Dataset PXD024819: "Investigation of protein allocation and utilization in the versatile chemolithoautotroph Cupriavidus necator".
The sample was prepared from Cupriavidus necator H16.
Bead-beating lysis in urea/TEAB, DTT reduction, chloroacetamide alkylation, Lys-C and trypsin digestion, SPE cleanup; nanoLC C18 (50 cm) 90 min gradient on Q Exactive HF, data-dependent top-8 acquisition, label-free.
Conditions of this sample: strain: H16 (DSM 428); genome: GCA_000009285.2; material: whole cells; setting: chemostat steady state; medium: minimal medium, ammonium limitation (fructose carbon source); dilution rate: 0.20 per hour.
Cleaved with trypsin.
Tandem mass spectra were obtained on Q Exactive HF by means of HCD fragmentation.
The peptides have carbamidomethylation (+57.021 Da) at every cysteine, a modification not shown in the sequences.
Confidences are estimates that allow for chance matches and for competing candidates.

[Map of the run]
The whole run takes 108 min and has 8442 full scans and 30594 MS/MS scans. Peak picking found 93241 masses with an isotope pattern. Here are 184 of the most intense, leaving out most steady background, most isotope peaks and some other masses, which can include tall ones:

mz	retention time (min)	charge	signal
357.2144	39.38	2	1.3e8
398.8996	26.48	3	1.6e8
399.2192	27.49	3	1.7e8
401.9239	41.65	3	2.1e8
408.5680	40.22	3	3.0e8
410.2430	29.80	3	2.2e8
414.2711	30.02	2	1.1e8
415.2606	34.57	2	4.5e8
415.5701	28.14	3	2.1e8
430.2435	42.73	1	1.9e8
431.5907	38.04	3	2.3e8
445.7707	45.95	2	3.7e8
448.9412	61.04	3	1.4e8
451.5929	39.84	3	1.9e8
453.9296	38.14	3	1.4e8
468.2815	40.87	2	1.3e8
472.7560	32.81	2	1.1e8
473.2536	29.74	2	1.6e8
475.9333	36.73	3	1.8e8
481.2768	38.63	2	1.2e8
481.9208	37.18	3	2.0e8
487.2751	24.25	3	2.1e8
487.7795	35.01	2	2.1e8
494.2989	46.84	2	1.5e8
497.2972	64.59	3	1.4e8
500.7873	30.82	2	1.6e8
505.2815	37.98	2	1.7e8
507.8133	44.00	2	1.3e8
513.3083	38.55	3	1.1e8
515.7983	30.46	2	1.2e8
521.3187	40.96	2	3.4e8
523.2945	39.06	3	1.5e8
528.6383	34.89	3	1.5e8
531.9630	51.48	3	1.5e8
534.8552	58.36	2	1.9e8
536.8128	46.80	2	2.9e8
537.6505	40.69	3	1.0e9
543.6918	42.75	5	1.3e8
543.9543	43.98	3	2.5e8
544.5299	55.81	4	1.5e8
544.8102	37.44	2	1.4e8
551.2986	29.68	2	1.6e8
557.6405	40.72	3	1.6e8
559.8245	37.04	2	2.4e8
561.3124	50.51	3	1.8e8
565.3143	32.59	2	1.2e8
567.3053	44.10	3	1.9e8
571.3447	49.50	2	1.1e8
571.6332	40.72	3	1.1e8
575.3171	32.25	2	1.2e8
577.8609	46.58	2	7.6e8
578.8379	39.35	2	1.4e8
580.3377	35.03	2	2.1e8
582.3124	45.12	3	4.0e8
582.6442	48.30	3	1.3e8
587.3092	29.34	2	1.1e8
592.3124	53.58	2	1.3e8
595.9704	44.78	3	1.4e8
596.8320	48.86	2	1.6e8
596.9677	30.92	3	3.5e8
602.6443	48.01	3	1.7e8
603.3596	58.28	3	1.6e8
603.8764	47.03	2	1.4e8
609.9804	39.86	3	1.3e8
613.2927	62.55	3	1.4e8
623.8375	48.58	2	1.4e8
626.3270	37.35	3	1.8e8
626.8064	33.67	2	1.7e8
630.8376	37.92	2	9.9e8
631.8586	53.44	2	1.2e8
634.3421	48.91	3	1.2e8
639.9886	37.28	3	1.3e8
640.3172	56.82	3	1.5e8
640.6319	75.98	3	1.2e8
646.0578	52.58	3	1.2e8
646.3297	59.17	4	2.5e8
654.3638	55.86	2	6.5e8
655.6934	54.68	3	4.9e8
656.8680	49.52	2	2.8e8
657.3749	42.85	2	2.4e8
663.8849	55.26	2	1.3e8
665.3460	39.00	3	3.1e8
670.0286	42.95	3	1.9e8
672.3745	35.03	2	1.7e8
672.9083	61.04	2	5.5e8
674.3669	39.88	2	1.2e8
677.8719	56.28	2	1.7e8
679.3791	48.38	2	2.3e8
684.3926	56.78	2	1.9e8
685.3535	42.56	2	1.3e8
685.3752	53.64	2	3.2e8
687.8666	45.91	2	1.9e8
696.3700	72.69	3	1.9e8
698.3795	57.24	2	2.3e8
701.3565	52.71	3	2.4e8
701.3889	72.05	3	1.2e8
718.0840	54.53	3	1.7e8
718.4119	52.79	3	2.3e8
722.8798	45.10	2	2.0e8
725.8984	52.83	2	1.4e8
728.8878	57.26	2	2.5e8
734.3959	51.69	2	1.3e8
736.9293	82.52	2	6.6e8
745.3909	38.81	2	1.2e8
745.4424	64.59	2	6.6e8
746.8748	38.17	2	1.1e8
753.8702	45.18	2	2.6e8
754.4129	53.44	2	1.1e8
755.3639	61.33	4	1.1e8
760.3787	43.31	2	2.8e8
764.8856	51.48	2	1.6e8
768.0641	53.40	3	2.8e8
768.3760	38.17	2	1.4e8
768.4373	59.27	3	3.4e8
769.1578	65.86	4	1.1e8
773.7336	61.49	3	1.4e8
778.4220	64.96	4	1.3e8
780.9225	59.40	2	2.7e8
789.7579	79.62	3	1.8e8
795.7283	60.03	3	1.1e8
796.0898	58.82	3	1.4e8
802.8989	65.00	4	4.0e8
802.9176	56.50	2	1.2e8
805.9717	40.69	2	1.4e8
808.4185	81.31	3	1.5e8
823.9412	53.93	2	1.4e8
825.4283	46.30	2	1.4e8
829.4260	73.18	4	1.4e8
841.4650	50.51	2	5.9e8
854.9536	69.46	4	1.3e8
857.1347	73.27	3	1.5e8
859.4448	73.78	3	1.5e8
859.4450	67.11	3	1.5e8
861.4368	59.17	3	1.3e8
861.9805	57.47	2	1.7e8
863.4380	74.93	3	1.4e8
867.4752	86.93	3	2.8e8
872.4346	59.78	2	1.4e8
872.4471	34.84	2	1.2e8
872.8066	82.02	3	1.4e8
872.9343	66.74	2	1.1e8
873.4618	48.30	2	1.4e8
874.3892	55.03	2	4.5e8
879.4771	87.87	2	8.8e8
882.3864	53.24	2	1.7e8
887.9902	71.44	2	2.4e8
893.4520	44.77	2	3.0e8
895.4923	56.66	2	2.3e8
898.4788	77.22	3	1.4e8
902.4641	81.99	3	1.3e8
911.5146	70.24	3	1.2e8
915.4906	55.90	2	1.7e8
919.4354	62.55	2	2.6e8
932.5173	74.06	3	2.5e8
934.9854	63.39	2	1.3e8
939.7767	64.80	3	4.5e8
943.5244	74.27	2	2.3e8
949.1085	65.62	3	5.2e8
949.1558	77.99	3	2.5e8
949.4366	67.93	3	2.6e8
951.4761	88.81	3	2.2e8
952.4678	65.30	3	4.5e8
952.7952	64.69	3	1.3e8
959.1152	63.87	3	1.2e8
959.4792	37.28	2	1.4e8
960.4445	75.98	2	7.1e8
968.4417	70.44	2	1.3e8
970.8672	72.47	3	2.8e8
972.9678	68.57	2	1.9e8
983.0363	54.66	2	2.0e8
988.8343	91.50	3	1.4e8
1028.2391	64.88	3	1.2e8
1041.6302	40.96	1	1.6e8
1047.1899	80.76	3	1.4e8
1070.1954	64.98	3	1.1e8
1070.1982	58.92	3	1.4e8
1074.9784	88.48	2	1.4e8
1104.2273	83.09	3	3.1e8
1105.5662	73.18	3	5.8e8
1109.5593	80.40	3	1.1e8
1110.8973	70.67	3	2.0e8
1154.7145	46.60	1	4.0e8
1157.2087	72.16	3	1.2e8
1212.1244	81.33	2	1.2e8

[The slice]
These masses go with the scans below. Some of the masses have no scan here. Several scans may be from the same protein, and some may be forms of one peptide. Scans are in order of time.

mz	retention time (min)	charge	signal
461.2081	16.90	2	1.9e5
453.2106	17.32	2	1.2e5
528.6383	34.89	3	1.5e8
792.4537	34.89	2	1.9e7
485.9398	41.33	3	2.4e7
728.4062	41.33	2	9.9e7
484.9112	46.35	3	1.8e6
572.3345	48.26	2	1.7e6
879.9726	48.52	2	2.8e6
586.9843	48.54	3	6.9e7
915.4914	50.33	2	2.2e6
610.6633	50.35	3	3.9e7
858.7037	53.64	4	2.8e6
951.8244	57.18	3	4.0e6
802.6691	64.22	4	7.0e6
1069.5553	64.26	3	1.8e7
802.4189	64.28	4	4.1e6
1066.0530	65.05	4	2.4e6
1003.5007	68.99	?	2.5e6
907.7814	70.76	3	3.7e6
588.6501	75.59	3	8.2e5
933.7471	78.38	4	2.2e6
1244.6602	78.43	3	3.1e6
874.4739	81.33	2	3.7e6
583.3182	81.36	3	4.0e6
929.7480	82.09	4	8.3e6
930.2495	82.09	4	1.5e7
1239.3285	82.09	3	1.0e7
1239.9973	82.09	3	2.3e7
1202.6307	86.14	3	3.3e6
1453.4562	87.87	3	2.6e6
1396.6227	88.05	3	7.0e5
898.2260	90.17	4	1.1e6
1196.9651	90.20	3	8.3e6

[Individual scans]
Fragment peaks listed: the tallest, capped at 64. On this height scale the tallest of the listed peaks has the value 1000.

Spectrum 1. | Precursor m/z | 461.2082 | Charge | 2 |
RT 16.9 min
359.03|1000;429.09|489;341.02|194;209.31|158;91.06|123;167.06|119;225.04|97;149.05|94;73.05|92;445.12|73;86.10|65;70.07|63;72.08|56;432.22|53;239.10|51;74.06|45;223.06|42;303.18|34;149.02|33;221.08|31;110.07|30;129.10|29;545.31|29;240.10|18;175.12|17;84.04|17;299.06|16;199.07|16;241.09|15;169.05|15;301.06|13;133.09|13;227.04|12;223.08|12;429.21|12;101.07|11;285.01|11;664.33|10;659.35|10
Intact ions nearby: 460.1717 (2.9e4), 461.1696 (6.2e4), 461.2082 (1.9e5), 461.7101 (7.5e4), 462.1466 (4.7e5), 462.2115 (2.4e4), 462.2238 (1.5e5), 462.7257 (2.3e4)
Top hit: M[Oxidation]DNIEQR
Probability: 0.90
From: Acyl carrier protein (acpP, Q0K8M2)
Matched peaks:
  84.04 immonium E-H2O
  86.10 immonium L/I
  101.07 immonium Q
  175.12 y1
  199.07 b2-CH4SO
  303.18 y2
  429.21 p-CH4SO 2+
  432.22 y3
  545.31 y4
  659.35 y5

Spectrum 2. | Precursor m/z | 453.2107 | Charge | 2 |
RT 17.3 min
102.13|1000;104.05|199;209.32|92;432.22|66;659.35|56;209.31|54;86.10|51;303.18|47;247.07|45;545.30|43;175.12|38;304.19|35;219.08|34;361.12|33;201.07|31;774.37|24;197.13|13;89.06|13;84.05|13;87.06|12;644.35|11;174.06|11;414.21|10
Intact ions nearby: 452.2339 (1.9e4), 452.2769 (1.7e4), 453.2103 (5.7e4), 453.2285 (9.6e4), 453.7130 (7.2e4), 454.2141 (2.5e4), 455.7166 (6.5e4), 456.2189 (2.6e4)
Compared with scan 1, this peptide measures about 16.00 Da lighter. The peaks in common include scan 1's y1, y2, y3, y4 and y5.
Top hit: MDNIEQR
Probability: 0.99
From: Acyl carrier protein (acpP, Q0K8M2)
Matched peaks:
  84.05 immonium E-H2O
  86.10 immonium L/I
  87.06 immonium N
  104.05 immonium M
  175.12 y1
  219.08 a2
  247.07 b2
  303.18 y2
  361.12 b3
  414.21 y3-H2O
  432.22 y3
  545.30 y4
  659.35 y5
  774.37 y6

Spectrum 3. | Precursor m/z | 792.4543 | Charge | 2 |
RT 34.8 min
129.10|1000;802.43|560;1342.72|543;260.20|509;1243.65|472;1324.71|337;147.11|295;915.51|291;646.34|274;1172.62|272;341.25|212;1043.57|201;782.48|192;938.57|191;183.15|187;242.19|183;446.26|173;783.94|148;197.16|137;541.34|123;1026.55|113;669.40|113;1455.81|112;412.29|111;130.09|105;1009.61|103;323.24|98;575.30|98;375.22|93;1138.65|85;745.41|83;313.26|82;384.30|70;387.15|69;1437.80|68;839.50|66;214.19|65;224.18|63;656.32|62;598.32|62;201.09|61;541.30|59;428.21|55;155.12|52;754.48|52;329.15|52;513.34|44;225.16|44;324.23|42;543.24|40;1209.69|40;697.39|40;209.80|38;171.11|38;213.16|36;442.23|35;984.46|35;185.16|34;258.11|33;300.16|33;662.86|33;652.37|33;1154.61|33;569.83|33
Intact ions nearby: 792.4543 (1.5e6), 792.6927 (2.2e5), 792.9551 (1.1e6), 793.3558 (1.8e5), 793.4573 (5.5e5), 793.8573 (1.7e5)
Top hit: KIVAEQLGVAEADIK
Probability: 0.99
From: Acyl carrier protein (acpP, Q0K8M2)
Matched peaks:
  129.10 y1-H2O
  130.09 y1-NH3
  147.11 y1
  171.11 internal VA
  185.16 internal IV-CO
  201.09 internal AE
  213.16 internal IV
  214.19 a2
  224.18 b2-H2O
  225.16 b2-NH3
  242.19 b2
  258.11 internal EQ
  260.20 y2
  300.16 internal VAE
  313.26 a3
  323.24 b3-H2O
  324.23 b3-NH3
  329.15 internal AEQ
  341.25 b3
  375.22 y3
  384.30 a4
  387.15 internal AEAD
  412.29 b4
  428.21 internal VAEQ
  442.23 internal AEQL
  446.26 y4
  513.34 a5
  541.34 b5
  569.83 b11 2+
  575.30 y5
  646.34 y6
  652.37 b6-NH3
  662.86 b13 2+
  669.40 b6
  745.41 y7
  754.48 a7
  782.48 b7
  783.94 p-NH3 2+
  802.43 y8
  839.50 b8
  915.51 y9
  938.57 b9
  1009.61 b10
  1026.55 y10-NH3
  1043.57 y10
  1138.65 b11
  1154.61 y11-H2O
  1172.62 y11
  1209.69 b12
  1243.65 y12
  1324.71 b13
  1342.72 y13
  1437.80 b14
  1455.81 y14

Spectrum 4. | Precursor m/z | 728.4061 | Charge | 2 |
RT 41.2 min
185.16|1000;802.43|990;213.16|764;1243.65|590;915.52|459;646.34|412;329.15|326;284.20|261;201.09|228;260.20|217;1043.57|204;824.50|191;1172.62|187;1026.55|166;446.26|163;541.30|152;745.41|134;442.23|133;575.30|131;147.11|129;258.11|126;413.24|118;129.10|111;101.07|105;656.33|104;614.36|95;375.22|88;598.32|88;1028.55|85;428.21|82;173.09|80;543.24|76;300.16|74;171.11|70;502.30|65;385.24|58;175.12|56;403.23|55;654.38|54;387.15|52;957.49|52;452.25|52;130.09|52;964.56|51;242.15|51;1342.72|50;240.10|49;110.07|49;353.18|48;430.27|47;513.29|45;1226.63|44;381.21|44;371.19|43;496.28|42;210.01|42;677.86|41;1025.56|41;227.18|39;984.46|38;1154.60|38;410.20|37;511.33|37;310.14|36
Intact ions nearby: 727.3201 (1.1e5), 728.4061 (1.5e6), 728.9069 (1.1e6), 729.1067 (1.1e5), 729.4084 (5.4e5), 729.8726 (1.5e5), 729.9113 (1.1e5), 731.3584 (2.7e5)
Relative to scan 3, this peptide measures about 128.10 Da lighter. Recurring here: scan 3's y6, y7, y8, y9, y10, y11, y12 and y13. Shifted by that mass: scan 3's b3 to 213.16 (b2 here), b4 to 284.20 (b3 here), b5 to 413.24 (b4 here), b6 to 541.30 (b5 here), b7 to 654.38 (b6 here).
Top hit: IVAEQLGVAEADIK
Probability: 0.99
From: Acyl carrier protein (acpP, Q0K8M2)
Matched peaks:
  101.07 immonium Q
  129.10 y1-H2O
  130.09 y1-NH3
  147.11 y1
  171.11 internal VA
  173.09 internal AE-CO
  185.16 a2
  201.09 internal AE
  213.16 b2
  240.10 internal EQ-H2O
  242.15 internal QL
  258.11 internal EQ
  260.20 y2
  284.20 b3
  300.16 internal VAE
  329.15 internal AEQ
  353.18 internal EQL-H2O
  371.19 internal EQL
  375.22 y3
  385.24 a4
  387.15 internal AEAD
  413.24 b4
  428.21 internal VAEQ
  442.23 internal AEQL
  446.26 y4
  513.29 y10-H2O 2+
  541.30 b5
  575.30 y5
  646.34 y6
  654.38 b6
  745.41 y7
  802.43 y8
  915.52 y9
  1025.56 y10-H2O
  1026.55 y10-NH3
  1043.57 y10
  1154.60 y11-H2O
  1172.62 y11
  1226.63 y12-NH3
  1243.65 y12
  1342.72 y13

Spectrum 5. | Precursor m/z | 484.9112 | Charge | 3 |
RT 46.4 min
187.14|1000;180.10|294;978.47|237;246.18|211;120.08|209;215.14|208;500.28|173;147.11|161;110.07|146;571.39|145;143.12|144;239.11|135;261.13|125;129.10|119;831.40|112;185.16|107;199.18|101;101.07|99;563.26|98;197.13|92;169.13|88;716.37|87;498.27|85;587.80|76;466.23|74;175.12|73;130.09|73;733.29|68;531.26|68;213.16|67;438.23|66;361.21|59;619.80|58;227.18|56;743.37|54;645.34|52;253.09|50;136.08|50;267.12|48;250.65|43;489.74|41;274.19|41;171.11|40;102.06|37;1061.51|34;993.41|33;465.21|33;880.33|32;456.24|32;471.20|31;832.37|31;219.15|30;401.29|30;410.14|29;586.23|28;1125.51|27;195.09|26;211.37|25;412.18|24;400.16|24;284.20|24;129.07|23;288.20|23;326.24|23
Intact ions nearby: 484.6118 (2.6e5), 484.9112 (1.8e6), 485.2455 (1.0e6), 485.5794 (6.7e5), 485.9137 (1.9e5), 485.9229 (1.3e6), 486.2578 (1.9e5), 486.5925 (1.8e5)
Top hit: TLLM[Oxidation]FDAFHDVK
Probability: 0.99
From: Aconitate hydratase B (acnB, Q0K3Q9)
Matched peaks:
  110.07 immonium H
  120.08 immonium F
  129.10 y1-H2O
  130.09 y1-NH3
  147.11 y1
  187.14 a2
  197.13 b2-H2O
  199.18 internal LL-CO
  215.14 b2
  227.18 internal LL
  246.18 y2
  253.09 internal HD
  261.13 internal LM[Oxidation]
  361.21 y3
  400.16 internal FHD
  410.14 internal M[Oxidation]FD
  471.20 internal DAFH
  489.74 y8 2+
  498.27 y4
  531.26 y9-CH4SO 2+
  563.26 y9 2+
  587.80 y10-CH4SO 2+
  619.80 y10 2+
  645.34 y5
  716.37 y6
  831.40 y7
  978.47 y8
  1061.51 y9-CH4SO
  1125.51 y9

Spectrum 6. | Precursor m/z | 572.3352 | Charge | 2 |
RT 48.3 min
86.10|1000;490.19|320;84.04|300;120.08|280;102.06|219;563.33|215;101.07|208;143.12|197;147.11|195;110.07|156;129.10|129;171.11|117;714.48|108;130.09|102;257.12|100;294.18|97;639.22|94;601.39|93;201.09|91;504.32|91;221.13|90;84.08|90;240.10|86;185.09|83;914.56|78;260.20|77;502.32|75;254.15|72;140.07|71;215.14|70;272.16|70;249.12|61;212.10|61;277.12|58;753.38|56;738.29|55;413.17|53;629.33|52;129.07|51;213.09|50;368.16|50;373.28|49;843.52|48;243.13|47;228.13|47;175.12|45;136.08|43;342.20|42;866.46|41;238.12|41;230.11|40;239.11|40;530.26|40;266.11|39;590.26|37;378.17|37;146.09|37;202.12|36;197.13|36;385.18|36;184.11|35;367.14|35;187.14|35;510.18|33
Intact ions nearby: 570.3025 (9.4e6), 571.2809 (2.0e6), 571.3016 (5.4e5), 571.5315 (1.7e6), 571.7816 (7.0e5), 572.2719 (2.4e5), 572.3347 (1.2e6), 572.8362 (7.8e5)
Top hit: QTAELVELLK
Probability: 0.99
From: Aconitate hydratase B (acnB, Q0K3Q9)
Matched peaks:
  84.04 immonium E-H2O
  84.08 immonium K-NH3
  86.10 immonium L/I
  101.07 a1
  102.06 immonium E
  129.10 y1-H2O
  130.09 y1-NH3
  147.11 y1
  201.09 internal AE
  202.12 a2
  212.10 b2-H2O
  213.09 b2-NH3
  215.14 internal EL-CO
  230.11 b2
  243.13 internal EL
  260.20 y2
  342.20 internal ELV
  373.28 y3
  413.17 b4-NH3
  502.32 y4
  563.33 p-H2O 2+
  601.39 y5
  714.48 y6
  753.38 b7-H2O
  843.52 y7
  866.46 b8-H2O
  914.56 y8

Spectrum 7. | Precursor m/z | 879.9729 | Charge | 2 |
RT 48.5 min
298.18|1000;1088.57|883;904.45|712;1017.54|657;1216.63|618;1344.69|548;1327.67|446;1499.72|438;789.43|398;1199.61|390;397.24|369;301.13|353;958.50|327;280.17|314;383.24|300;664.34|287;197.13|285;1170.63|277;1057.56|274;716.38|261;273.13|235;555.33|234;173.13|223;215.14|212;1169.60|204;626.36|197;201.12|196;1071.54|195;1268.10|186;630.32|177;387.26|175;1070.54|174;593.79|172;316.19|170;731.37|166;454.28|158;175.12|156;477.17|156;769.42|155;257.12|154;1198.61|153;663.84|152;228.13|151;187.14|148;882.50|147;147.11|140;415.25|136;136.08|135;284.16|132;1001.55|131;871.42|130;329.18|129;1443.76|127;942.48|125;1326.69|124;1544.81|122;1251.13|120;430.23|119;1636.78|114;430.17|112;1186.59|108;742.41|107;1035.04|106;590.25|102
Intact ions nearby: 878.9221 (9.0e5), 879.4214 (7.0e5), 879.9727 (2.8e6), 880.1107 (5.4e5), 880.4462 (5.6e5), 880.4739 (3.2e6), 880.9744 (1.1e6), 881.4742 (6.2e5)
Top hit: ITTVQQAIDYATAHVK
Probability: 0.99
From: Acyl carrier protein (acpP, Q0K8M2)
Matched peaks:
  136.08 immonium Y
  147.11 y1
  173.13 internal TV-CO
  187.14 a2
  197.13 b2-H2O
  201.12 internal TV
  215.14 b2
  228.13 internal VQ
  257.12 internal QQ
  298.18 b3-H2O
  316.19 b3
  329.18 internal TVQ
  383.24 y3
  387.26 a4
  397.24 b4-H2O
  415.25 b4
  430.23 internal TTVQ
  454.28 y4
  555.33 y5
  626.36 y6
  663.84 y12-H2O 2+
  664.34 y12-NH3 2+
  742.41 b7
  789.43 y7
  904.45 y8
  1017.54 y9
  1071.54 y10-NH3
  1088.57 y10
  1199.61 y11-NH3
  1216.63 y11
  1326.69 y12-H2O
  1327.67 y12-NH3
  1344.69 y12
  1443.76 y13
  1544.81 y14
Further peaks fit a co-eluting peptide: HYEIVFIVHPDQSEQVPAMIER [z=3] - y1 175.12, b2 301.13, b3 430.17, y6 716.38, b8 1001.55, y13 1499.72, y14 1636.78

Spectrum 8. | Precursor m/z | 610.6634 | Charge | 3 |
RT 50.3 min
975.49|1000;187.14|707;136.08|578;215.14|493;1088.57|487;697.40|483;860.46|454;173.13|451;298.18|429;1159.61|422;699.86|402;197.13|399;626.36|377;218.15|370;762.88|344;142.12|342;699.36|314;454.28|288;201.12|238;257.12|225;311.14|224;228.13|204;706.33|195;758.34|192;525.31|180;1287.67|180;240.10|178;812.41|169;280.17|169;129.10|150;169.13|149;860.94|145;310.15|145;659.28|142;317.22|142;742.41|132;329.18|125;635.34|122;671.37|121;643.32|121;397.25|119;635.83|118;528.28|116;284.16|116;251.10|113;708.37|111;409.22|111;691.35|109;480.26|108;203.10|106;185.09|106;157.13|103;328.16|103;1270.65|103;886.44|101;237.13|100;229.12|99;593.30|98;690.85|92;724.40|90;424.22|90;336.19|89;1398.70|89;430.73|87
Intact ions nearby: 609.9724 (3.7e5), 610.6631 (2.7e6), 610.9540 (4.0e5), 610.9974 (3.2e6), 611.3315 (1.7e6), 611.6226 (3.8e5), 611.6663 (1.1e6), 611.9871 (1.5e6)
Against scan 7, the neutral mass is about 71.04 Da heavier. Recurring here: scan 7's b2 and b7. Shifted by that mass: that scan's y1 to 218.15 (y2 here), y3 to 454.28 (y4 here), y4 to 525.31 (y5 here), y5 to 626.36 (y6 here), y6 to 697.40 (y7 here).
Top hit: ITTVQQAIDYATAHVKA
Probability: 0.99
From: Acyl carrier protein (acpP, Q0K8M2)
Matched peaks:
  136.08 immonium Y
  185.09 internal TT-H2O
  187.14 a2
  197.13 b2-H2O
  201.12 y2-NH3
  203.10 internal TT
  215.14 b2
  218.15 y2
  228.13 internal VQ
  229.12 internal ID
  237.13 internal HV
  257.12 internal QQ
  298.18 b3-H2O
  310.15 internal TAH
  317.22 y3
  328.16 internal QQA
  329.18 internal TVQ
  397.25 b4-H2O
  409.22 internal TAHV
  430.73 y8 2+
  454.28 y4
  525.31 y5
  626.36 y6
  635.34 y12-H2O 2+
  635.83 y12-NH3 2+
  671.37 b6
  697.40 y7
  699.36 y13-H2O 2+
  699.86 y13-NH3 2+
  708.37 y13 2+
  724.40 b7-H2O
  742.41 b7
  860.46 y8
  975.49 y9
  1088.57 y10
  1159.61 y11
  1270.65 y12-NH3
  1287.67 y12
  1398.70 y13-NH3

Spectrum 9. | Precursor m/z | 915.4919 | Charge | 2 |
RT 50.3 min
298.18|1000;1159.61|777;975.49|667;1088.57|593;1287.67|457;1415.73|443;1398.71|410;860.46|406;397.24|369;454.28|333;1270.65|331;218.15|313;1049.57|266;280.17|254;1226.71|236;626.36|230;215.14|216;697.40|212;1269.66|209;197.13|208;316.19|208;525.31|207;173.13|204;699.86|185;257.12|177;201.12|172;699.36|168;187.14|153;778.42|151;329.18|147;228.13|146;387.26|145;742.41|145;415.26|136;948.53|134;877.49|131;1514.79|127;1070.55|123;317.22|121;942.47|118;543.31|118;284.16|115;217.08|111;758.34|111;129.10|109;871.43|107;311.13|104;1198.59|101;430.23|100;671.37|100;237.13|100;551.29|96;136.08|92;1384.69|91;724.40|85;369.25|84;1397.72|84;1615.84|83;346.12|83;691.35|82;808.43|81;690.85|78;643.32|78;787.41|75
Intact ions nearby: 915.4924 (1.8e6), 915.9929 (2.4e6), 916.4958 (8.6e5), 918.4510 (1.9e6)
Same neutral mass as scan 8, in a different charge state and at about the same time. Recurring here: scan 8's y5, y6, y7, y8, y9, y10, y11 and y12.
Top hit: ITTVQQAIDYATAHVKA
Probability: 0.99
From: Acyl carrier protein (acpP, Q0K8M2)
Matched peaks:
  136.08 immonium Y
  187.14 a2
  197.13 b2-H2O
  201.12 y2-NH3
  215.14 b2
  218.15 y2
  228.13 internal VQ
  237.13 internal HV
  257.12 internal QQ
  298.18 b3-H2O
  316.19 b3
  317.22 y3
  329.18 internal TVQ
  387.26 a4
  397.24 b4-H2O
  415.26 b4
  430.23 internal TTVQ
  454.28 y4
  525.31 y5
  543.31 b5
  626.36 y6
  671.37 b6
  697.40 y7
  699.36 y13-H2O 2+
  699.86 y13-NH3 2+
  724.40 b7-H2O
  742.41 b7
  808.43 y15 2+
  860.46 y8
  975.49 y9
  1088.57 y10
  1159.61 y11
  1269.66 y12-H2O
  1270.65 y12-NH3
  1287.67 y12
  1397.72 y13-H2O
  1398.71 y13-NH3
  1415.73 y13
  1514.79 y14
  1615.84 y15

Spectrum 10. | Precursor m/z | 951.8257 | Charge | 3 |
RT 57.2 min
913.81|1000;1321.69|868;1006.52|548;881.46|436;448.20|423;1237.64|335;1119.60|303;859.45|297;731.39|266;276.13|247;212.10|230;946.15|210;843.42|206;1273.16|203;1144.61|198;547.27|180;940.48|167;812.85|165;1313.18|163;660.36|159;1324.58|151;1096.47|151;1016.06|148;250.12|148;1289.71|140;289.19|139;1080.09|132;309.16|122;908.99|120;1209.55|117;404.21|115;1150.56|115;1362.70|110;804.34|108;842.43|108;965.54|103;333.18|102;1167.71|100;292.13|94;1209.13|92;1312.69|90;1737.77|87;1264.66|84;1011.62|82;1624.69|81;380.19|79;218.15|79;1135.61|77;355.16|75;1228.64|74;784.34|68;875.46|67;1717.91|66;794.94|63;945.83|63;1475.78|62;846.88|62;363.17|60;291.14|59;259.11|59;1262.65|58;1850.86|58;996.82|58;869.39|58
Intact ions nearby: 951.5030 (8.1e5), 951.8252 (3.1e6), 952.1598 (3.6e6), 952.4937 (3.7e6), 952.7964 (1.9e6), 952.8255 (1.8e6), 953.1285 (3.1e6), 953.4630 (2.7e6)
Top hit: NPPAGEEQTLVELITYRVPAGVDDAAK
Probability: 0.99
From: Aconitate hydratase B (acnB, Q0K3Q9)
Matched peaks:
  212.10 b2
  218.15 y2
  289.19 y3
  291.14 b3-H2O
  292.13 b3-NH3
  309.16 b3
  355.16 internal PAGE
  363.17 b4-NH3
  380.19 b4
  404.21 y4
  794.94 y15 2+
  843.42 y9
  859.45 y16 2+
  881.46 y25 3+
  908.99 y17 2+
  913.81 y26 3+
  945.83 p-H2O 3+
  946.15 p-NH3 3+
  965.54 y18 2+
  1016.06 y19 2+
  1080.09 y20 2+
  1135.61 y21-H2O 2+
  1144.61 y21 2+
  1209.13 y22 2+
  1228.64 y23-H2O 2+
  1237.64 y23 2+
  1264.66 y24-NH3 2+
  1273.16 y24 2+
  1312.69 y25-H2O 2+
  1313.18 y25-NH3 2+
  1321.69 y25 2+
  1362.70 y13
  1475.78 y14
  1717.91 y16

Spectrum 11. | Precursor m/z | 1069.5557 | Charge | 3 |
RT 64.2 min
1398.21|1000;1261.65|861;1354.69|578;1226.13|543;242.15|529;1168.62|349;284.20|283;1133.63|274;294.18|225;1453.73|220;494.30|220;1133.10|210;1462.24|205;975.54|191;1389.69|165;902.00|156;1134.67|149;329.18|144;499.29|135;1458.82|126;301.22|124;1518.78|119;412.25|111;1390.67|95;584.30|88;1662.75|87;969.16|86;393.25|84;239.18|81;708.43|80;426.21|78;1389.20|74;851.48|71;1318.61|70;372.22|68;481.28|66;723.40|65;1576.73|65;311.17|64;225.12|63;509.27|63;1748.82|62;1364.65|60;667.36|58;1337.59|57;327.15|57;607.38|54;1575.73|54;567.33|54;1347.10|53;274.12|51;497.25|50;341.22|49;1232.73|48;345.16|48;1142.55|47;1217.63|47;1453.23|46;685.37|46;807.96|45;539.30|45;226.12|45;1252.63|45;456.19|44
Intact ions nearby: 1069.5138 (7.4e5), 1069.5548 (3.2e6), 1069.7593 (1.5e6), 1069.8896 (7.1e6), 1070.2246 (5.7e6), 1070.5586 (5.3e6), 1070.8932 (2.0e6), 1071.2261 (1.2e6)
Top hit: AVLQSWADAEWFTSRPEVPQSLTITVFK
Probability: 0.99
From: Aconitate hydratase B (acnB, Q0K3Q9)
Matched peaks:
  226.12 internal PQ
  242.15 internal LQ
  274.12 internal SW
  284.20 b3
  294.18 y2
  311.17 internal LQS-H2O
  327.15 internal SWA-H2O
  329.18 internal LQS
  341.22 internal VLQ
  345.16 internal SWA
  393.25 y3
  412.25 b4
  481.28 b5-H2O
  494.30 y4
  499.29 b5
  567.33 y10 2+
  607.38 y5
  667.36 b6-H2O
  685.37 b6
  708.43 y6
  807.96 y14 2+
  851.48 y15 2+
  902.00 y16 2+
  975.54 y17 2+
  1133.10 y19 2+
  1168.62 y20 2+
  1217.63 y21-NH3 2+
  1226.13 y21 2+
  1232.73 y11
  1261.65 y22 2+
  1354.69 y23 2+
  1389.20 y24-H2O 2+
  1389.69 y24-NH3 2+
  1398.21 y24 2+
  1453.23 y25-H2O 2+
  1453.73 y25-NH3 2+
  1458.82 y13
  1462.24 y25 2+
  1518.78 y26 2+

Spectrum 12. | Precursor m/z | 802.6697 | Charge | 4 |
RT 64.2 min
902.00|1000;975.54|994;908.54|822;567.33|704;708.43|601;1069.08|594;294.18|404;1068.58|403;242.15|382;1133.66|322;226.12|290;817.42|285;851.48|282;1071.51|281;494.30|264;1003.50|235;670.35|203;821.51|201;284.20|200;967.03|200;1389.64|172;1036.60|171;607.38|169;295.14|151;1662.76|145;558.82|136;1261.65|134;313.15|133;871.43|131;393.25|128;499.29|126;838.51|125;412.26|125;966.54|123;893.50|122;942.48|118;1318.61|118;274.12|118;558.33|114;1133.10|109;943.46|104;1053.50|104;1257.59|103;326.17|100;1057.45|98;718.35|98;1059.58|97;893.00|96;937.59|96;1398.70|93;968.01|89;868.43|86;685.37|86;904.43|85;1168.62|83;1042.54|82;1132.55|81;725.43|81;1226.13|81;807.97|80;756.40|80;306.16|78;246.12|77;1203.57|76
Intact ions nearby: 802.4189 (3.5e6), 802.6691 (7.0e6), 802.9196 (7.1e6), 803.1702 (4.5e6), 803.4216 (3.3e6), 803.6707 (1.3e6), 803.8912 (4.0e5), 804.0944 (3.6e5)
Top hit: AVLQSWADAEWFTSRPEVPQSLTITVFK picked at isotope +1
Probability: 0.99
From: Aconitate hydratase B (acnB, Q0K3Q9)
Matched peaks:
  226.12 internal PQ
  242.15 internal LQ
  246.12 internal SW-CO
  274.12 internal SW
  284.20 b3
  294.18 y2
  295.14 internal PQS-H2O
  313.15 internal PQS
  326.17 internal PEV
  393.25 y3
  412.26 b4
  494.30 y4
  499.29 b5
  558.33 y10-H2O 2+
  558.82 y10-NH3 2+
  567.33 y10 2+
  607.38 y5
  685.37 b6
  708.43 y6
  756.40 b7
  807.97 y14 2+
  821.51 y7
  851.48 y15 2+
  871.43 b8
  893.00 y16-H2O 2+
  893.50 y16-NH3 2+
  902.00 y16 2+
  908.54 y8
  942.48 b9
  966.54 y17-H2O 2+
  967.03 y17-NH3 2+
  975.54 y17 2+
  1036.60 y9
  1053.50 b10-H2O
  1059.58 y18-H2O 2+
  1068.58 y18 2+
  1069.08 y18 2+ isotope
  1071.51 b10
  1133.10 y19 2+
  1133.66 y10
  1168.62 y20 2+
  1226.13 y21 2+
  1257.59 b11
  1261.65 y22 2+
  1398.70 b25-H2O 2+

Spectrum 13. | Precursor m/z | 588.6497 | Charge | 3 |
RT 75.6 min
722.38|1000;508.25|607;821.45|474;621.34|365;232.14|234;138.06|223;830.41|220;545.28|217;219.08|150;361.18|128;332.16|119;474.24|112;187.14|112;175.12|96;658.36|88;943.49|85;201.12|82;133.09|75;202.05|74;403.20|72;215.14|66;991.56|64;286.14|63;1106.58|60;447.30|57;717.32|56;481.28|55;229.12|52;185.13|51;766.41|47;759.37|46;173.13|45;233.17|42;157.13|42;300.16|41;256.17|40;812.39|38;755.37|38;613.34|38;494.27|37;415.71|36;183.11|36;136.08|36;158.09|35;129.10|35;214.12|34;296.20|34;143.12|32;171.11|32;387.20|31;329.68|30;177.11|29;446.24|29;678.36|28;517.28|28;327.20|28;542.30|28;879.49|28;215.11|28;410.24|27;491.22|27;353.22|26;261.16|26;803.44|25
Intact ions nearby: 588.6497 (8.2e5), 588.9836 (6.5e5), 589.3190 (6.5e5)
Top hit: AM[Oxidation]LAAALDGLVTLFEGR
Probability: 0.99
From: Ribonuclease VapC (stbB2, Q0K3B6)
Matched peaks:
  143.12 internal GL-CO
  157.13 internal LA-CO
  158.09 y1-NH3
  171.11 internal GL
  173.13 internal VT-CO
  175.12 y1
  183.11 internal VT-H2O
  185.13 internal LA
  187.14 internal TL-CO
  201.12 internal VT
  214.12 internal AAA
  215.11 y2-NH3
  215.14 internal TL
  219.08 b2
  229.12 internal LD
  232.14 y2
  233.17 internal LF-CO
  256.17 internal LAA
  261.16 internal LF
  286.14 internal LDG
  300.16 internal ALD
  327.20 internal LAAA
  332.16 b3
  361.18 y3
  403.20 b4
  410.24 b5-CH4SO
  446.24 a5
  474.24 b5
  481.28 b6-CH4SO
  491.22 y4-NH3
  508.25 y4
  517.28 a6
  545.28 b6
  621.34 y5
  658.36 b7
  722.38 y6
  755.37 b8-H2O
  766.41 b9-CH4SO
  803.44 y7-H2O
  812.39 b9-H2O
  821.45 y7
  830.41 b9
  879.49 b10-CH4SO
  943.49 b10
  991.56 y9
  1106.58 y10

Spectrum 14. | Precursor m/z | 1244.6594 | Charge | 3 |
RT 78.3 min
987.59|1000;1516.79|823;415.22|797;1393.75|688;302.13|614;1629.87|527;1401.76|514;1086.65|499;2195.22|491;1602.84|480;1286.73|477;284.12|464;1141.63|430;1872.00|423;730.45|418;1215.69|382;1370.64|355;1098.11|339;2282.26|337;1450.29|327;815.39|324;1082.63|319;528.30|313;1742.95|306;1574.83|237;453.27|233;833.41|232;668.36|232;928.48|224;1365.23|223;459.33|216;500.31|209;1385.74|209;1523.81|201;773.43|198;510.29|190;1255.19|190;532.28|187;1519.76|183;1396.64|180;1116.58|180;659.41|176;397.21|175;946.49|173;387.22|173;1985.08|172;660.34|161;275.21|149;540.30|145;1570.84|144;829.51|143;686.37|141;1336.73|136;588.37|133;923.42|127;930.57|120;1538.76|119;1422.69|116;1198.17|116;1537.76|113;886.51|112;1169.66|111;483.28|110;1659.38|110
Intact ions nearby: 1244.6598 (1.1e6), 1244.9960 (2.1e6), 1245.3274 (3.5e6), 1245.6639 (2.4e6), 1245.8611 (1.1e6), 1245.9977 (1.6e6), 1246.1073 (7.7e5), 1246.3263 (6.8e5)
Top hit: ATELLGTM[Oxidation]LGGYNISPLIELLDDAEVGTVAAEALKK
Probability: 0.99
From: Aconitate hydratase B (acnB, Q0K3Q9)
Matched peaks:
  275.21 y2
  284.12 b3-H2O
  302.13 b3
  387.22 a4
  397.21 b4-H2O
  415.22 b4
  453.27 internal PLIE
  459.33 y4
  500.31 a5
  510.29 b5-H2O
  528.30 b5
  588.37 y5
  659.41 y6
  668.36 b7-H2O
  686.37 b7
  730.45 y7
  815.39 b8-H2O
  829.51 y8
  833.41 b8
  928.48 b9-H2O
  930.57 y9
  946.49 b9
  987.59 y10
  1086.65 y11
  1098.11 y21 2+
  1141.63 y22 2+
  1198.17 y23 2+
  1215.69 y12
  1255.19 y24 2+
  1286.73 y13
  1336.73 y25 2+
  1365.23 y26 2+
  1393.75 y27 2+
  1401.76 y14
  1450.29 y28 2+
  1516.79 y15
  1519.76 b15-H2O
  1523.81 y29 2+
  1537.76 b15
  1538.76 b15 isotope
  1570.84 y31-CH4SO 2+
  1602.84 y31 2+
  1629.87 y16
  1659.38 y32 2+
  1742.95 y17
  1872.00 y18
  1985.08 y19
  2195.22 y21
  2282.26 y22

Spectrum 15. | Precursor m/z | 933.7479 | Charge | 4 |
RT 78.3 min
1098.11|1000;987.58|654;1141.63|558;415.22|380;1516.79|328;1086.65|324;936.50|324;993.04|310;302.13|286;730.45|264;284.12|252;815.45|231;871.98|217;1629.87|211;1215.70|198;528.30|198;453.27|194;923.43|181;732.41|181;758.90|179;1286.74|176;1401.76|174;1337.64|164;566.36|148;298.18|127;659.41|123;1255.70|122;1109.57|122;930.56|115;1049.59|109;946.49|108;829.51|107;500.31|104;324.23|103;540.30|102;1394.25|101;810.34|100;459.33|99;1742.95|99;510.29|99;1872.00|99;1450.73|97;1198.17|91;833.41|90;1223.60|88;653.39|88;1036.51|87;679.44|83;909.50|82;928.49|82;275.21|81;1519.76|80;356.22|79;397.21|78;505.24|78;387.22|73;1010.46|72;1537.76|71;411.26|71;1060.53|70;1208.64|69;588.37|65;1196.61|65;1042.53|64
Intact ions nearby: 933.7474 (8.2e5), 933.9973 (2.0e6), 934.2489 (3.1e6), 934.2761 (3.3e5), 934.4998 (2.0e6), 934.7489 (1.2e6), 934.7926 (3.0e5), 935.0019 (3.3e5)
Same neutral mass as scan 14, at another charge and at about the same time. The peaks in common include scan 14's y14, y15, y16, y17, y18, y21 2+, y22 2+ and y23 2+.
Top hit: ATELLGTM[Oxidation]LGGYNISPLIELLDDAEVGTVAAEALKK
Probability: 0.99
From: Aconitate hydratase B (acnB, Q0K3Q9)
Matched peaks:
  275.21 y2
  284.12 b3-H2O
  298.18 internal ISP
  302.13 b3
  324.23 internal PLI
  356.22 internal ELL
  387.22 a4
  397.21 b4-H2O
  411.26 internal ISPL
  415.22 b4
  453.27 internal PLIE
  459.33 y4
  500.31 a5
  510.29 b5-H2O
  528.30 b5
  566.36 internal PLIEL
  588.37 y5
  659.41 y6
  679.44 internal PLIELL
  730.45 y7
  732.41 y21 3+
  758.90 y15 2+
  815.45 y16 2+
  829.51 y8
  833.41 b8
  871.98 y17 2+
  930.56 y9
  936.50 y18 2+
  946.49 b9
  987.58 y10
  993.04 y19 2+
  1042.53 b11-H2O
  1049.59 y20 2+
  1060.53 b11
  1086.65 y11
  1098.11 y21 2+
  1141.63 y22 2+
  1198.17 y23 2+
  1215.70 y12
  1223.60 b12
  1286.74 y13
  1337.64 b13
  1401.76 y14
  1450.73 b14
  1516.79 y15
  1537.76 b15
  1629.87 y16
  1742.95 y17
  1872.00 y18

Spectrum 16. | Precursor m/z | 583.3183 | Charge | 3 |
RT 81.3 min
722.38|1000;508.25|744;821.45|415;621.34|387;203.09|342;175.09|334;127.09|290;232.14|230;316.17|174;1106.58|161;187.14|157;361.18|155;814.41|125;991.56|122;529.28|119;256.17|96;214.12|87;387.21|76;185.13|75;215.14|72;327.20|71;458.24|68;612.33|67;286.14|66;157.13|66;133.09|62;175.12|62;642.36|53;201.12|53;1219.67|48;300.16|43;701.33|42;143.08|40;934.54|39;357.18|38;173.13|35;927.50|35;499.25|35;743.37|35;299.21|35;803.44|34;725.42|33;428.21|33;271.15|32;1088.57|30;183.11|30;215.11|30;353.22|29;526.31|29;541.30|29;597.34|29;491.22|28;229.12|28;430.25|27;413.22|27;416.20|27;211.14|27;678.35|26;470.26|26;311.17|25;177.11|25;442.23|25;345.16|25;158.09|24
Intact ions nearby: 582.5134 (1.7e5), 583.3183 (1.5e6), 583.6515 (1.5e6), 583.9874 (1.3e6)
Relative to scan 13, this peptide measures about 15.99 Da lighter. The peaks in common include that scan's y2, y3, y4, y5, y6, y7, y9 and y10. Moved by the same mass: scan 13's b2 to 203.09, b3 to 316.17, b4 to 387.21, b5 to 458.24, b6 to 529.28.
Top hit: AMLAAALDGLVTLFEGR
Probability: 0.99
From: Ribonuclease VapC (stbB2, Q0K3B6)
Matched peaks:
  143.08 internal AA
  157.13 internal LA-CO
  158.09 y1-NH3
  173.13 internal VT-CO
  175.09 a2
  175.12 y1
  183.11 internal VT-H2O
  185.13 internal LA
  187.14 internal TL-CO
  201.12 internal VT
  203.09 b2
  214.12 internal AAA
  215.11 y2-NH3
  215.14 internal TL
  229.12 internal LD
  232.14 y2
  256.17 internal LAA
  286.14 internal LDG
  300.16 internal ALD
  311.17 y5 2+
  316.17 b3
  327.20 internal LAAA
  357.18 internal ALDG
  361.18 y3
  387.21 b4
  430.25 a5
  458.24 b5
  491.22 y4-NH3
  508.25 y4
  529.28 b6
  621.34 y5
  642.36 b7
  722.38 y6
  803.44 y7-H2O
  814.41 b9
  821.45 y7
  927.50 b10
  934.54 y8
  991.56 y9
  1088.57 y10-H2O
  1106.58 y10
  1219.67 y11

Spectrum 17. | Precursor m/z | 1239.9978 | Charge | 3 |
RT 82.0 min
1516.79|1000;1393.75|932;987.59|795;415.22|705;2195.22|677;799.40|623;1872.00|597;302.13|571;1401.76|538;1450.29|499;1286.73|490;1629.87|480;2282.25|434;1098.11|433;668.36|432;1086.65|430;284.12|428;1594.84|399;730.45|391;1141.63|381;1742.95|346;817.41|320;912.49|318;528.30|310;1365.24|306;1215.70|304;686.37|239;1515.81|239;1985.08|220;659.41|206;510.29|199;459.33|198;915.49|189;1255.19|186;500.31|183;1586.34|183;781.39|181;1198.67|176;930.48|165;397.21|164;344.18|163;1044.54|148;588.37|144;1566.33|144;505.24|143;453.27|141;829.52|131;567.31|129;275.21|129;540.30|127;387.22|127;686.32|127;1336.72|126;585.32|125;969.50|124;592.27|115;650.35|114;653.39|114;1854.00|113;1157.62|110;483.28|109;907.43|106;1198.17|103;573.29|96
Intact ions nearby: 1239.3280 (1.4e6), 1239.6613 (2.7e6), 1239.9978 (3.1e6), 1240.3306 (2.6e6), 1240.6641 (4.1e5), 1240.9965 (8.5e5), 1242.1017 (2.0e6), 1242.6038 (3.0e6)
Top hit: ATELLGTMLGGYNISPLIELLDDAEVGTVAAEALKK picked at isotope +2
Probability: 0.99
From: Aconitate hydratase B (acnB, Q0K3Q9)
Matched peaks:
  275.21 y2
  284.12 b3-H2O
  302.13 b3
  344.18 internal TEL
  387.22 a4
  397.21 b4-H2O
  415.22 b4
  453.27 internal PLIE
  459.33 y4
  500.31 a5
  510.29 b5-H2O
  528.30 b5
  567.31 b6-H2O
  585.32 b6
  588.37 y5
  659.41 y6
  668.36 b7-H2O
  686.37 b7
  730.45 y7
  799.40 b8-H2O
  817.41 b8
  829.52 y8
  912.49 b9-H2O
  969.50 b10-H2O
  987.59 y10
  1044.54 b11
  1086.65 y11
  1098.11 y21 2+
  1141.63 y22 2+
  1198.17 y23 2+
  1198.67 y12-NH3
  1215.70 y12
  1255.19 y24 2+
  1286.73 y13
  1336.72 y25 2+
  1365.24 y26 2+
  1393.75 y27 2+
  1401.76 y14
  1450.29 y28 2+
  1515.81 y29 2+
  1516.79 y15
  1566.33 y30 2+
  1586.34 y31-NH3 2+
  1594.84 y31 2+
  1629.87 y16
  1742.95 y17
  1854.00 y18-H2O
  1872.00 y18
  1985.08 y19
  2195.22 y21
  2282.25 y22

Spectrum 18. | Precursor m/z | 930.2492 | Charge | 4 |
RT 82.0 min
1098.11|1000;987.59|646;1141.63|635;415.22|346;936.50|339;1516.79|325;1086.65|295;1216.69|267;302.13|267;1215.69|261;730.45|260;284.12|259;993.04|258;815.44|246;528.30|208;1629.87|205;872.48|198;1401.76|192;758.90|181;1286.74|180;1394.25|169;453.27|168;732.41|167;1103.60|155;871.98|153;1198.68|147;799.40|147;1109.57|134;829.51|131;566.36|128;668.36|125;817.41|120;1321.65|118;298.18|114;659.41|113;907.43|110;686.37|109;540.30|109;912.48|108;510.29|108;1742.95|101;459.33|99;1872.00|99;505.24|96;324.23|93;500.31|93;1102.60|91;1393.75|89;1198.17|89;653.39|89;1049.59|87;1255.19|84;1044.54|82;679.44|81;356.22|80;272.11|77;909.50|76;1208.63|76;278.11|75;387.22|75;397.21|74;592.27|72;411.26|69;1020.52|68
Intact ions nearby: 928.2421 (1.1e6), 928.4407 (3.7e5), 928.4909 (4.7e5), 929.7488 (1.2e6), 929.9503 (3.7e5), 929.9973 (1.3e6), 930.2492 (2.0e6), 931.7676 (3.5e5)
Top hit: ATELLGTMLGGYNISPLIELLDDAEVGTVAAEALKK picked at isotope +2
Probability: 0.99
From: Aconitate hydratase B (acnB, Q0K3Q9)
Matched peaks:
  278.11 internal YN
  284.12 b3-H2O
  298.18 internal ISP
  302.13 b3
  324.23 internal PLI
  356.22 internal ELL
  387.22 a4
  397.21 b4-H2O
  411.26 internal ISPL
  415.22 b4
  453.27 internal PLIE
  459.33 y4
  500.31 a5
  510.29 b5-H2O
  528.30 b5
  566.36 internal PLIEL
  659.41 y6
  668.36 b7-H2O
  679.44 internal PLIELL
  686.37 b7
  730.45 y7
  732.41 y21 3+
  758.90 y15 2+
  799.40 b8-H2O
  815.44 y16 2+
  817.41 b8
  829.51 y8
  871.98 y17 2+
  872.48 y17 2+ isotope
  912.48 b9-H2O
  936.50 y18 2+
  987.59 y10
  993.04 y19 2+
  1044.54 b11
  1049.59 y20 2+
  1086.65 y11
  1098.11 y21 2+
  1141.63 y22 2+
  1198.17 y23 2+
  1198.68 y12-NH3
  1215.69 y12
  1216.69 y12 isotope
  1255.19 y24 2+
  1286.74 y13
  1321.65 b13
  1393.75 y27 2+
  1394.25 y27 2+ isotope
  1401.76 y14
  1516.79 y15
  1629.87 y16
  1742.95 y17
  1872.00 y18

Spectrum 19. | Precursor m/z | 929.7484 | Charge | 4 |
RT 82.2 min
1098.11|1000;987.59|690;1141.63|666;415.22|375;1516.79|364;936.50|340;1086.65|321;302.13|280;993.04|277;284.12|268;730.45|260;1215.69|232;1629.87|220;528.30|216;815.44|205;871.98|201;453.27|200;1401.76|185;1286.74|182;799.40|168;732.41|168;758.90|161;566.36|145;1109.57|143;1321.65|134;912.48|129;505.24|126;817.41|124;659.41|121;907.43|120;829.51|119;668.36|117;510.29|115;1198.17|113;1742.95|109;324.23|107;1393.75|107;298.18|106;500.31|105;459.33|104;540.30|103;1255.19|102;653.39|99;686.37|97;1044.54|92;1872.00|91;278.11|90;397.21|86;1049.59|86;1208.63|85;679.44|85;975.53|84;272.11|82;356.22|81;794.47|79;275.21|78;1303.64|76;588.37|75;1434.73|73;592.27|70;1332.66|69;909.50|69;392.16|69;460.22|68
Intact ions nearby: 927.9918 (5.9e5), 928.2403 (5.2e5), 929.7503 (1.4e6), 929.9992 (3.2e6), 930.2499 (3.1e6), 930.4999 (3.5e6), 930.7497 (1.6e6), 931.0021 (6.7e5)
Relative to scan 14, the neutral mass is about 15.99 Da lighter. Recurring here: scan 14's y16, y17, y18, y21 2+, y22 2+, y23 2+, y24 2+ and y27 2+. Shifted by that mass: that scan's b8 to 817.41.
Top hit: ATELLGTMLGGYNISPLIELLDDAEVGTVAAEALKK
Probability: 0.99
From: Aconitate hydratase B (acnB, Q0K3Q9)
Matched peaks:
  275.21 y2
  278.11 internal YN
  284.12 b3-H2O
  298.18 internal ISP
  302.13 b3
  324.23 internal PLI
  356.22 internal ELL
  392.16 internal GGYN
  397.21 b4-H2O
  415.22 b4
  453.27 internal PLIE
  459.33 y4
  500.31 a5
  510.29 b5-H2O
  528.30 b5
  566.36 internal PLIEL
  588.37 y5
  659.41 y6
  668.36 b7-H2O
  679.44 internal PLIELL
  686.37 b7
  730.45 y7
  732.41 y21 3+
  758.90 y15 2+
  799.40 b8-H2O
  815.44 y16 2+
  817.41 b8
  829.51 y8
  871.98 y17 2+
  912.48 b9-H2O
  936.50 y18 2+
  987.59 y10
  993.04 y19 2+
  1044.54 b11
  1049.59 y20 2+
  1086.65 y11
  1098.11 y21 2+
  1141.63 y22 2+
  1198.17 y23 2+
  1215.69 y12
  1255.19 y24 2+
  1286.74 y13
  1303.64 b13-H2O
  1321.65 b13
  1393.75 y27 2+
  1401.76 y14
  1434.73 b14
  1516.79 y15
  1629.87 y16
  1742.95 y17
  1872.00 y18

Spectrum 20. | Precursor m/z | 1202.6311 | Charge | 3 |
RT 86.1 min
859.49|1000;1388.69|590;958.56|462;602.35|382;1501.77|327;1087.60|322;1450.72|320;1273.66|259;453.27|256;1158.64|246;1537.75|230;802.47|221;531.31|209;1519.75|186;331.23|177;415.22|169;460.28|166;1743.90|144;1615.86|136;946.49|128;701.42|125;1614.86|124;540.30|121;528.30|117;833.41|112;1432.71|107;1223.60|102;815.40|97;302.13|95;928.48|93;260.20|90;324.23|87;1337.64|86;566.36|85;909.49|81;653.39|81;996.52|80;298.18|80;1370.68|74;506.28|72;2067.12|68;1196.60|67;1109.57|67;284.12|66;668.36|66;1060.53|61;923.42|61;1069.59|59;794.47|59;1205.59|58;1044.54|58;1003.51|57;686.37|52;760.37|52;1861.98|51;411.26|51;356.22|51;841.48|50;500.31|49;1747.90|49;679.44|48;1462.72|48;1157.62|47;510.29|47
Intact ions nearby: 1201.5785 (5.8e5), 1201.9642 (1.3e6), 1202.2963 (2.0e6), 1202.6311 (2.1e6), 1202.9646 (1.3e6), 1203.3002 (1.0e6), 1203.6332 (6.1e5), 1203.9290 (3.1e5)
Top hit: ATELLGTM[Oxidation]LGGYNISPLIELLDDAEVGTVAAEALK picked at isotope +2
Probability: 0.99
From: Aconitate hydratase B (acnB, Q0K3Q9)
Matched peaks:
  260.20 y2
  284.12 b3-H2O
  298.18 internal ISP
  302.13 b3
  324.23 internal PLI
  331.23 y3
  356.22 internal ELL
  411.26 internal ISPL
  415.22 b4
  453.27 internal PLIE
  460.28 y4
  500.31 a5
  510.29 b5-H2O
  528.30 b5
  531.31 y5
  566.36 internal PLIEL
  602.35 y6
  668.36 b7-H2O
  679.44 internal PLIELL
  686.37 b7
  701.42 y7
  802.47 y8
  815.40 b8-H2O
  833.41 b8
  841.48 y9-H2O
  859.49 y9
  928.48 b9-H2O
  946.49 b9
  958.56 y10
  1003.51 b10
  1060.53 b11
  1069.59 y11-H2O
  1087.60 y11
  1158.64 y12
  1205.59 b12-H2O
  1223.60 b12
  1273.66 y13
  1337.64 b13
  1370.68 y14-H2O
  1388.69 y14
  1432.71 b14-H2O
  1450.72 b14
  1501.77 y15
  1519.75 b15-H2O
  1537.75 b15
  1614.86 y16
  1615.86 y16 isotope
  1743.90 y17
  1747.90 b17
  2067.12 y20

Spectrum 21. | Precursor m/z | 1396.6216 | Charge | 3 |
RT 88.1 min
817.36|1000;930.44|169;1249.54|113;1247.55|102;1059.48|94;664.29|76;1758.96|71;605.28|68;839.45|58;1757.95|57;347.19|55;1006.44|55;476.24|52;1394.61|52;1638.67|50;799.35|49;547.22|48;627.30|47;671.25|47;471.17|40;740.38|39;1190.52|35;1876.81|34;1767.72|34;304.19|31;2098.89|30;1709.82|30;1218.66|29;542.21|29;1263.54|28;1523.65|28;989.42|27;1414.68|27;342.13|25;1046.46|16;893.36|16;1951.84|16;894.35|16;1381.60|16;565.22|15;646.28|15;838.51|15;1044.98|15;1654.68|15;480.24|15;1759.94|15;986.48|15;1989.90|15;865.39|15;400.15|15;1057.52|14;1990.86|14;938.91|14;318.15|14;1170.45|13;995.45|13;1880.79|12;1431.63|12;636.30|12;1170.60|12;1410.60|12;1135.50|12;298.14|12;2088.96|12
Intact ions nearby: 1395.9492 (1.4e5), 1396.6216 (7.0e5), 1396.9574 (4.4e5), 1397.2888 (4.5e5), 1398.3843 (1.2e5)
Top hit: NESSFVNDLGADSLDTVELVMALEDEFGMEIPDEEAEK
Probability: 0.99
From: Acyl carrier protein (acpP, Q0K8M2)
Matched peaks:
  342.13 internal PDE
  347.19 y3
  400.15 b4-H2O
  471.17 internal PDEE
  476.24 y4
  542.21 internal PDEEA
  547.22 b5-H2O
  565.22 b5
  605.28 y5
  636.30 a6
  646.28 b6-H2O
  664.29 b6
  671.25 internal PDEEAE
  799.35 y7-H2O
  817.36 y7
  893.36 b8
  930.44 y8
  989.42 b9-NH3
  1006.44 b9
  1046.46 b10-NH3
  1059.48 y9
  1190.52 y10
  1247.55 y11
  1249.54 b12
  1394.61 y12
  1431.63 b14-H2O
  1523.65 y13
  1638.67 y14
  1767.72 y15
  1876.81 b18-NH3
  1880.79 y16
  1951.84 y17
  1989.90 b19-NH3
  2088.96 b20-NH3

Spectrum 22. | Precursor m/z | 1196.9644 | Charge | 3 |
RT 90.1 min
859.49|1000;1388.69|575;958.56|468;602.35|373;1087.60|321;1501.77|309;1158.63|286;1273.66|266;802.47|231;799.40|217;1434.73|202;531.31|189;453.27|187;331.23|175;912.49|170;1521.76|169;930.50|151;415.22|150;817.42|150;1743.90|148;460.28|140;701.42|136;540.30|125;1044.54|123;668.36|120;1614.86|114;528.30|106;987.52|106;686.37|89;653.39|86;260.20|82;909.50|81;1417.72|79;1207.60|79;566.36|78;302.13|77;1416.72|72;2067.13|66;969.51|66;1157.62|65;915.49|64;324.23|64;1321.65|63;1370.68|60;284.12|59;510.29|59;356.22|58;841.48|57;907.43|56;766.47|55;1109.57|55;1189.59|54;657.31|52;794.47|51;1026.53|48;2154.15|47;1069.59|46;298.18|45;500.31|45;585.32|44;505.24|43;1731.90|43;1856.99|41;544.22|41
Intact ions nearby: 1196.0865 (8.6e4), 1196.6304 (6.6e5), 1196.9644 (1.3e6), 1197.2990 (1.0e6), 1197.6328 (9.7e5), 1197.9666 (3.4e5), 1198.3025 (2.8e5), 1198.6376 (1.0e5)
Top hit: ATELLGTMLGGYNISPLIELLDDAEVGTVAAEALK picked at isotope +1
Probability: 0.99
From: Aconitate hydratase B (acnB, Q0K3Q9)
Matched peaks:
  260.20 y2
  284.12 b3-H2O
  298.18 internal ISP
  302.13 b3
  324.23 internal PLI
  331.23 y3
  356.22 internal ELL
  415.22 b4
  453.27 internal PLIE
  460.28 y4
  500.31 a5
  510.29 b5-H2O
  528.30 b5
  531.31 y5
  566.36 internal PLIEL
  585.32 b6
  602.35 y6
  668.36 b7-H2O
  686.37 b7
  701.42 y7
  799.40 b8-H2O
  802.47 y8
  817.42 b8
  841.48 y9-H2O
  859.49 y9
  912.49 b9-H2O
  930.50 b9
  958.56 y10
  969.51 b10-H2O
  987.52 b10
  1026.53 b11-H2O
  1044.54 b11
  1069.59 y11-H2O
  1087.60 y11
  1158.63 y12
  1189.59 b12-H2O
  1207.60 b12
  1273.66 y13
  1321.65 b13
  1370.68 y14-H2O
  1388.69 y14
  1416.72 b14-H2O
  1417.72 b14-H2O isotope
  1434.73 b14
  1501.77 y15
  1521.76 b15
  1614.86 y16
  1731.90 b17
  1743.90 y17
  1856.99 y18
  2067.13 y20
  2154.15 y21

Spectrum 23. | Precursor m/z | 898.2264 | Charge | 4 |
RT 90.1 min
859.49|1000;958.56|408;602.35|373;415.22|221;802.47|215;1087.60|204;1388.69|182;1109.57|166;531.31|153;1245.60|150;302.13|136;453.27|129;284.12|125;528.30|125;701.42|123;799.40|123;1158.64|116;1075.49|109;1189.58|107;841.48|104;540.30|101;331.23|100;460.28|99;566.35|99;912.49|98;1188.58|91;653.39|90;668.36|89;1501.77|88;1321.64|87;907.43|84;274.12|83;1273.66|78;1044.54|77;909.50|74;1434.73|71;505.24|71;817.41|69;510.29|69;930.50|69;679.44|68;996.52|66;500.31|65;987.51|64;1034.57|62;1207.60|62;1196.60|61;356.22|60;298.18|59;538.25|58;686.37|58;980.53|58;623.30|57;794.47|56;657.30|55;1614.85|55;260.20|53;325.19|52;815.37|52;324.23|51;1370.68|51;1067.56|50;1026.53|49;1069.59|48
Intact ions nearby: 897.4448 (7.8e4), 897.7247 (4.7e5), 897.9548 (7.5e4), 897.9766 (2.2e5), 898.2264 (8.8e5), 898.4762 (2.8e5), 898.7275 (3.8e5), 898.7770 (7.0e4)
Top hit: ATELLGTMLGGYNISPLIELLDDAEVGTVAAEALK picked at isotope +2
Probability: 0.99
From: Aconitate hydratase B (acnB, Q0K3Q9)
Matched peaks:
  260.20 y2
  284.12 b3-H2O
  298.18 internal ISP
  302.13 b3
  324.23 internal PLI
  331.23 y3
  356.22 internal ELL
  415.22 b4
  453.27 internal PLIE
  460.28 y4
  500.31 a5
  510.29 b5-H2O
  528.30 b5
  531.31 y5
  566.35 internal PLIEL
  602.35 y6
  668.36 b7-H2O
  679.44 internal PLIELL
  686.37 b7
  701.42 y7
  799.40 b8-H2O
  802.47 y8
  817.41 b8
  841.48 y9-H2O
  859.49 y9
  912.49 b9-H2O
  930.50 b9
  958.56 y10
  987.51 b10
  1026.53 b11-H2O
  1044.54 b11
  1069.59 y11-H2O
  1087.60 y11
  1158.64 y12
  1189.58 b12-H2O
  1207.60 b12
  1273.66 y13
  1321.64 b13
  1370.68 y14-H2O
  1388.69 y14
  1434.73 b14
  1501.77 y15
  1614.85 y16

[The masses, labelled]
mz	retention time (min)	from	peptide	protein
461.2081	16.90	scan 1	M[Oxidation]DNIEQR	acpP
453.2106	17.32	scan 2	MDNIEQR	acpP
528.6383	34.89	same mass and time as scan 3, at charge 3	KIVAEQLGVAEADIK	acpP
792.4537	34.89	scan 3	KIVAEQLGVAEADIK	acpP
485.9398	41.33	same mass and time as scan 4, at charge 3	IVAEQLGVAEADIK	acpP
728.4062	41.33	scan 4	IVAEQLGVAEADIK	acpP
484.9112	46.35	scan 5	TLLM[Oxidation]FDAFHDVK	acnB
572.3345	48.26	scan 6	QTAELVELLK	acnB
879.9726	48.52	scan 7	ITTVQQAIDYATAHVK	acpP
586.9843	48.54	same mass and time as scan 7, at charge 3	ITTVQQAIDYATAHVK	acpP
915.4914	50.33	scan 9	ITTVQQAIDYATAHVKA	acpP
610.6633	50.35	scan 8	ITTVQQAIDYATAHVKA	acpP
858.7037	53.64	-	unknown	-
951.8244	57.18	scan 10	NPPAGEEQTLVELITYRVPAGVDDAAK	acnB
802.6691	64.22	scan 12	AVLQSWADAEWFTSRPEVPQSLTITVFK picked at isotope +1	acnB
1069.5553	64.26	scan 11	AVLQSWADAEWFTSRPEVPQSLTITVFK	acnB
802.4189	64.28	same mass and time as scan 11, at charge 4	AVLQSWADAEWFTSRPEVPQSLTITVFK	acnB
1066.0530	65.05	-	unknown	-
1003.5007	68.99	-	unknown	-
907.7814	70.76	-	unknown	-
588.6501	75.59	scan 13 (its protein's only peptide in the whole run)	AM[Oxidation]LAAALDGLVTLFEGR	stbB2 (rests on one peptide)
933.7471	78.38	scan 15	ATELLGTM[Oxidation]LGGYNISPLIELLDDAEVGTVAAEALKK	acnB
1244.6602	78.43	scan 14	ATELLGTM[Oxidation]LGGYNISPLIELLDDAEVGTVAAEALKK	acnB
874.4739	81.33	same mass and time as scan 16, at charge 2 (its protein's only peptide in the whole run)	AMLAAALDGLVTLFEGR	stbB2 (rests on one peptide)
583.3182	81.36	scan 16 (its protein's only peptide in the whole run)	AMLAAALDGLVTLFEGR	stbB2 (rests on one peptide)
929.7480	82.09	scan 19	ATELLGTMLGGYNISPLIELLDDAEVGTVAAEALKK	acnB
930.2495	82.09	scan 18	ATELLGTMLGGYNISPLIELLDDAEVGTVAAEALKK picked at isotope +2	acnB
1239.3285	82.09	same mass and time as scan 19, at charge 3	ATELLGTMLGGYNISPLIELLDDAEVGTVAAEALKK	acnB
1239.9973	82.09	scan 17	ATELLGTMLGGYNISPLIELLDDAEVGTVAAEALKK picked at isotope +2	acnB
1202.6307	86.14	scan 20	ATELLGTM[Oxidation]LGGYNISPLIELLDDAEVGTVAAEALK picked at isotope +2	acnB
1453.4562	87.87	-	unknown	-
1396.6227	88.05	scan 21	NESSFVNDLGADSLDTVELVMALEDEFGMEIPDEEAEK	acpP
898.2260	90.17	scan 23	ATELLGTMLGGYNISPLIELLDDAEVGTVAAEALK picked at isotope +2	acnB
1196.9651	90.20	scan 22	ATELLGTMLGGYNISPLIELLDDAEVGTVAAEALK picked at isotope +1	acnB

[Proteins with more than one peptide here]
- Scans 1, 2, 3, 4, 7, 8, 9 and 21: 6 peptides of Acyl carrier protein (acpP, Q0K8M2). These scans cover residues 1-7 and 10-79 of its 79 residues.
- Scans 5, 6, 10, 11, 12, 14, 15, 17, 18, 19, 20, 22 and 23: 6 peptides of Aconitate hydratase B (acnB, Q0K3Q9). These scans cover residues 26-62, 86-133 and 145-172 of its 863 residues.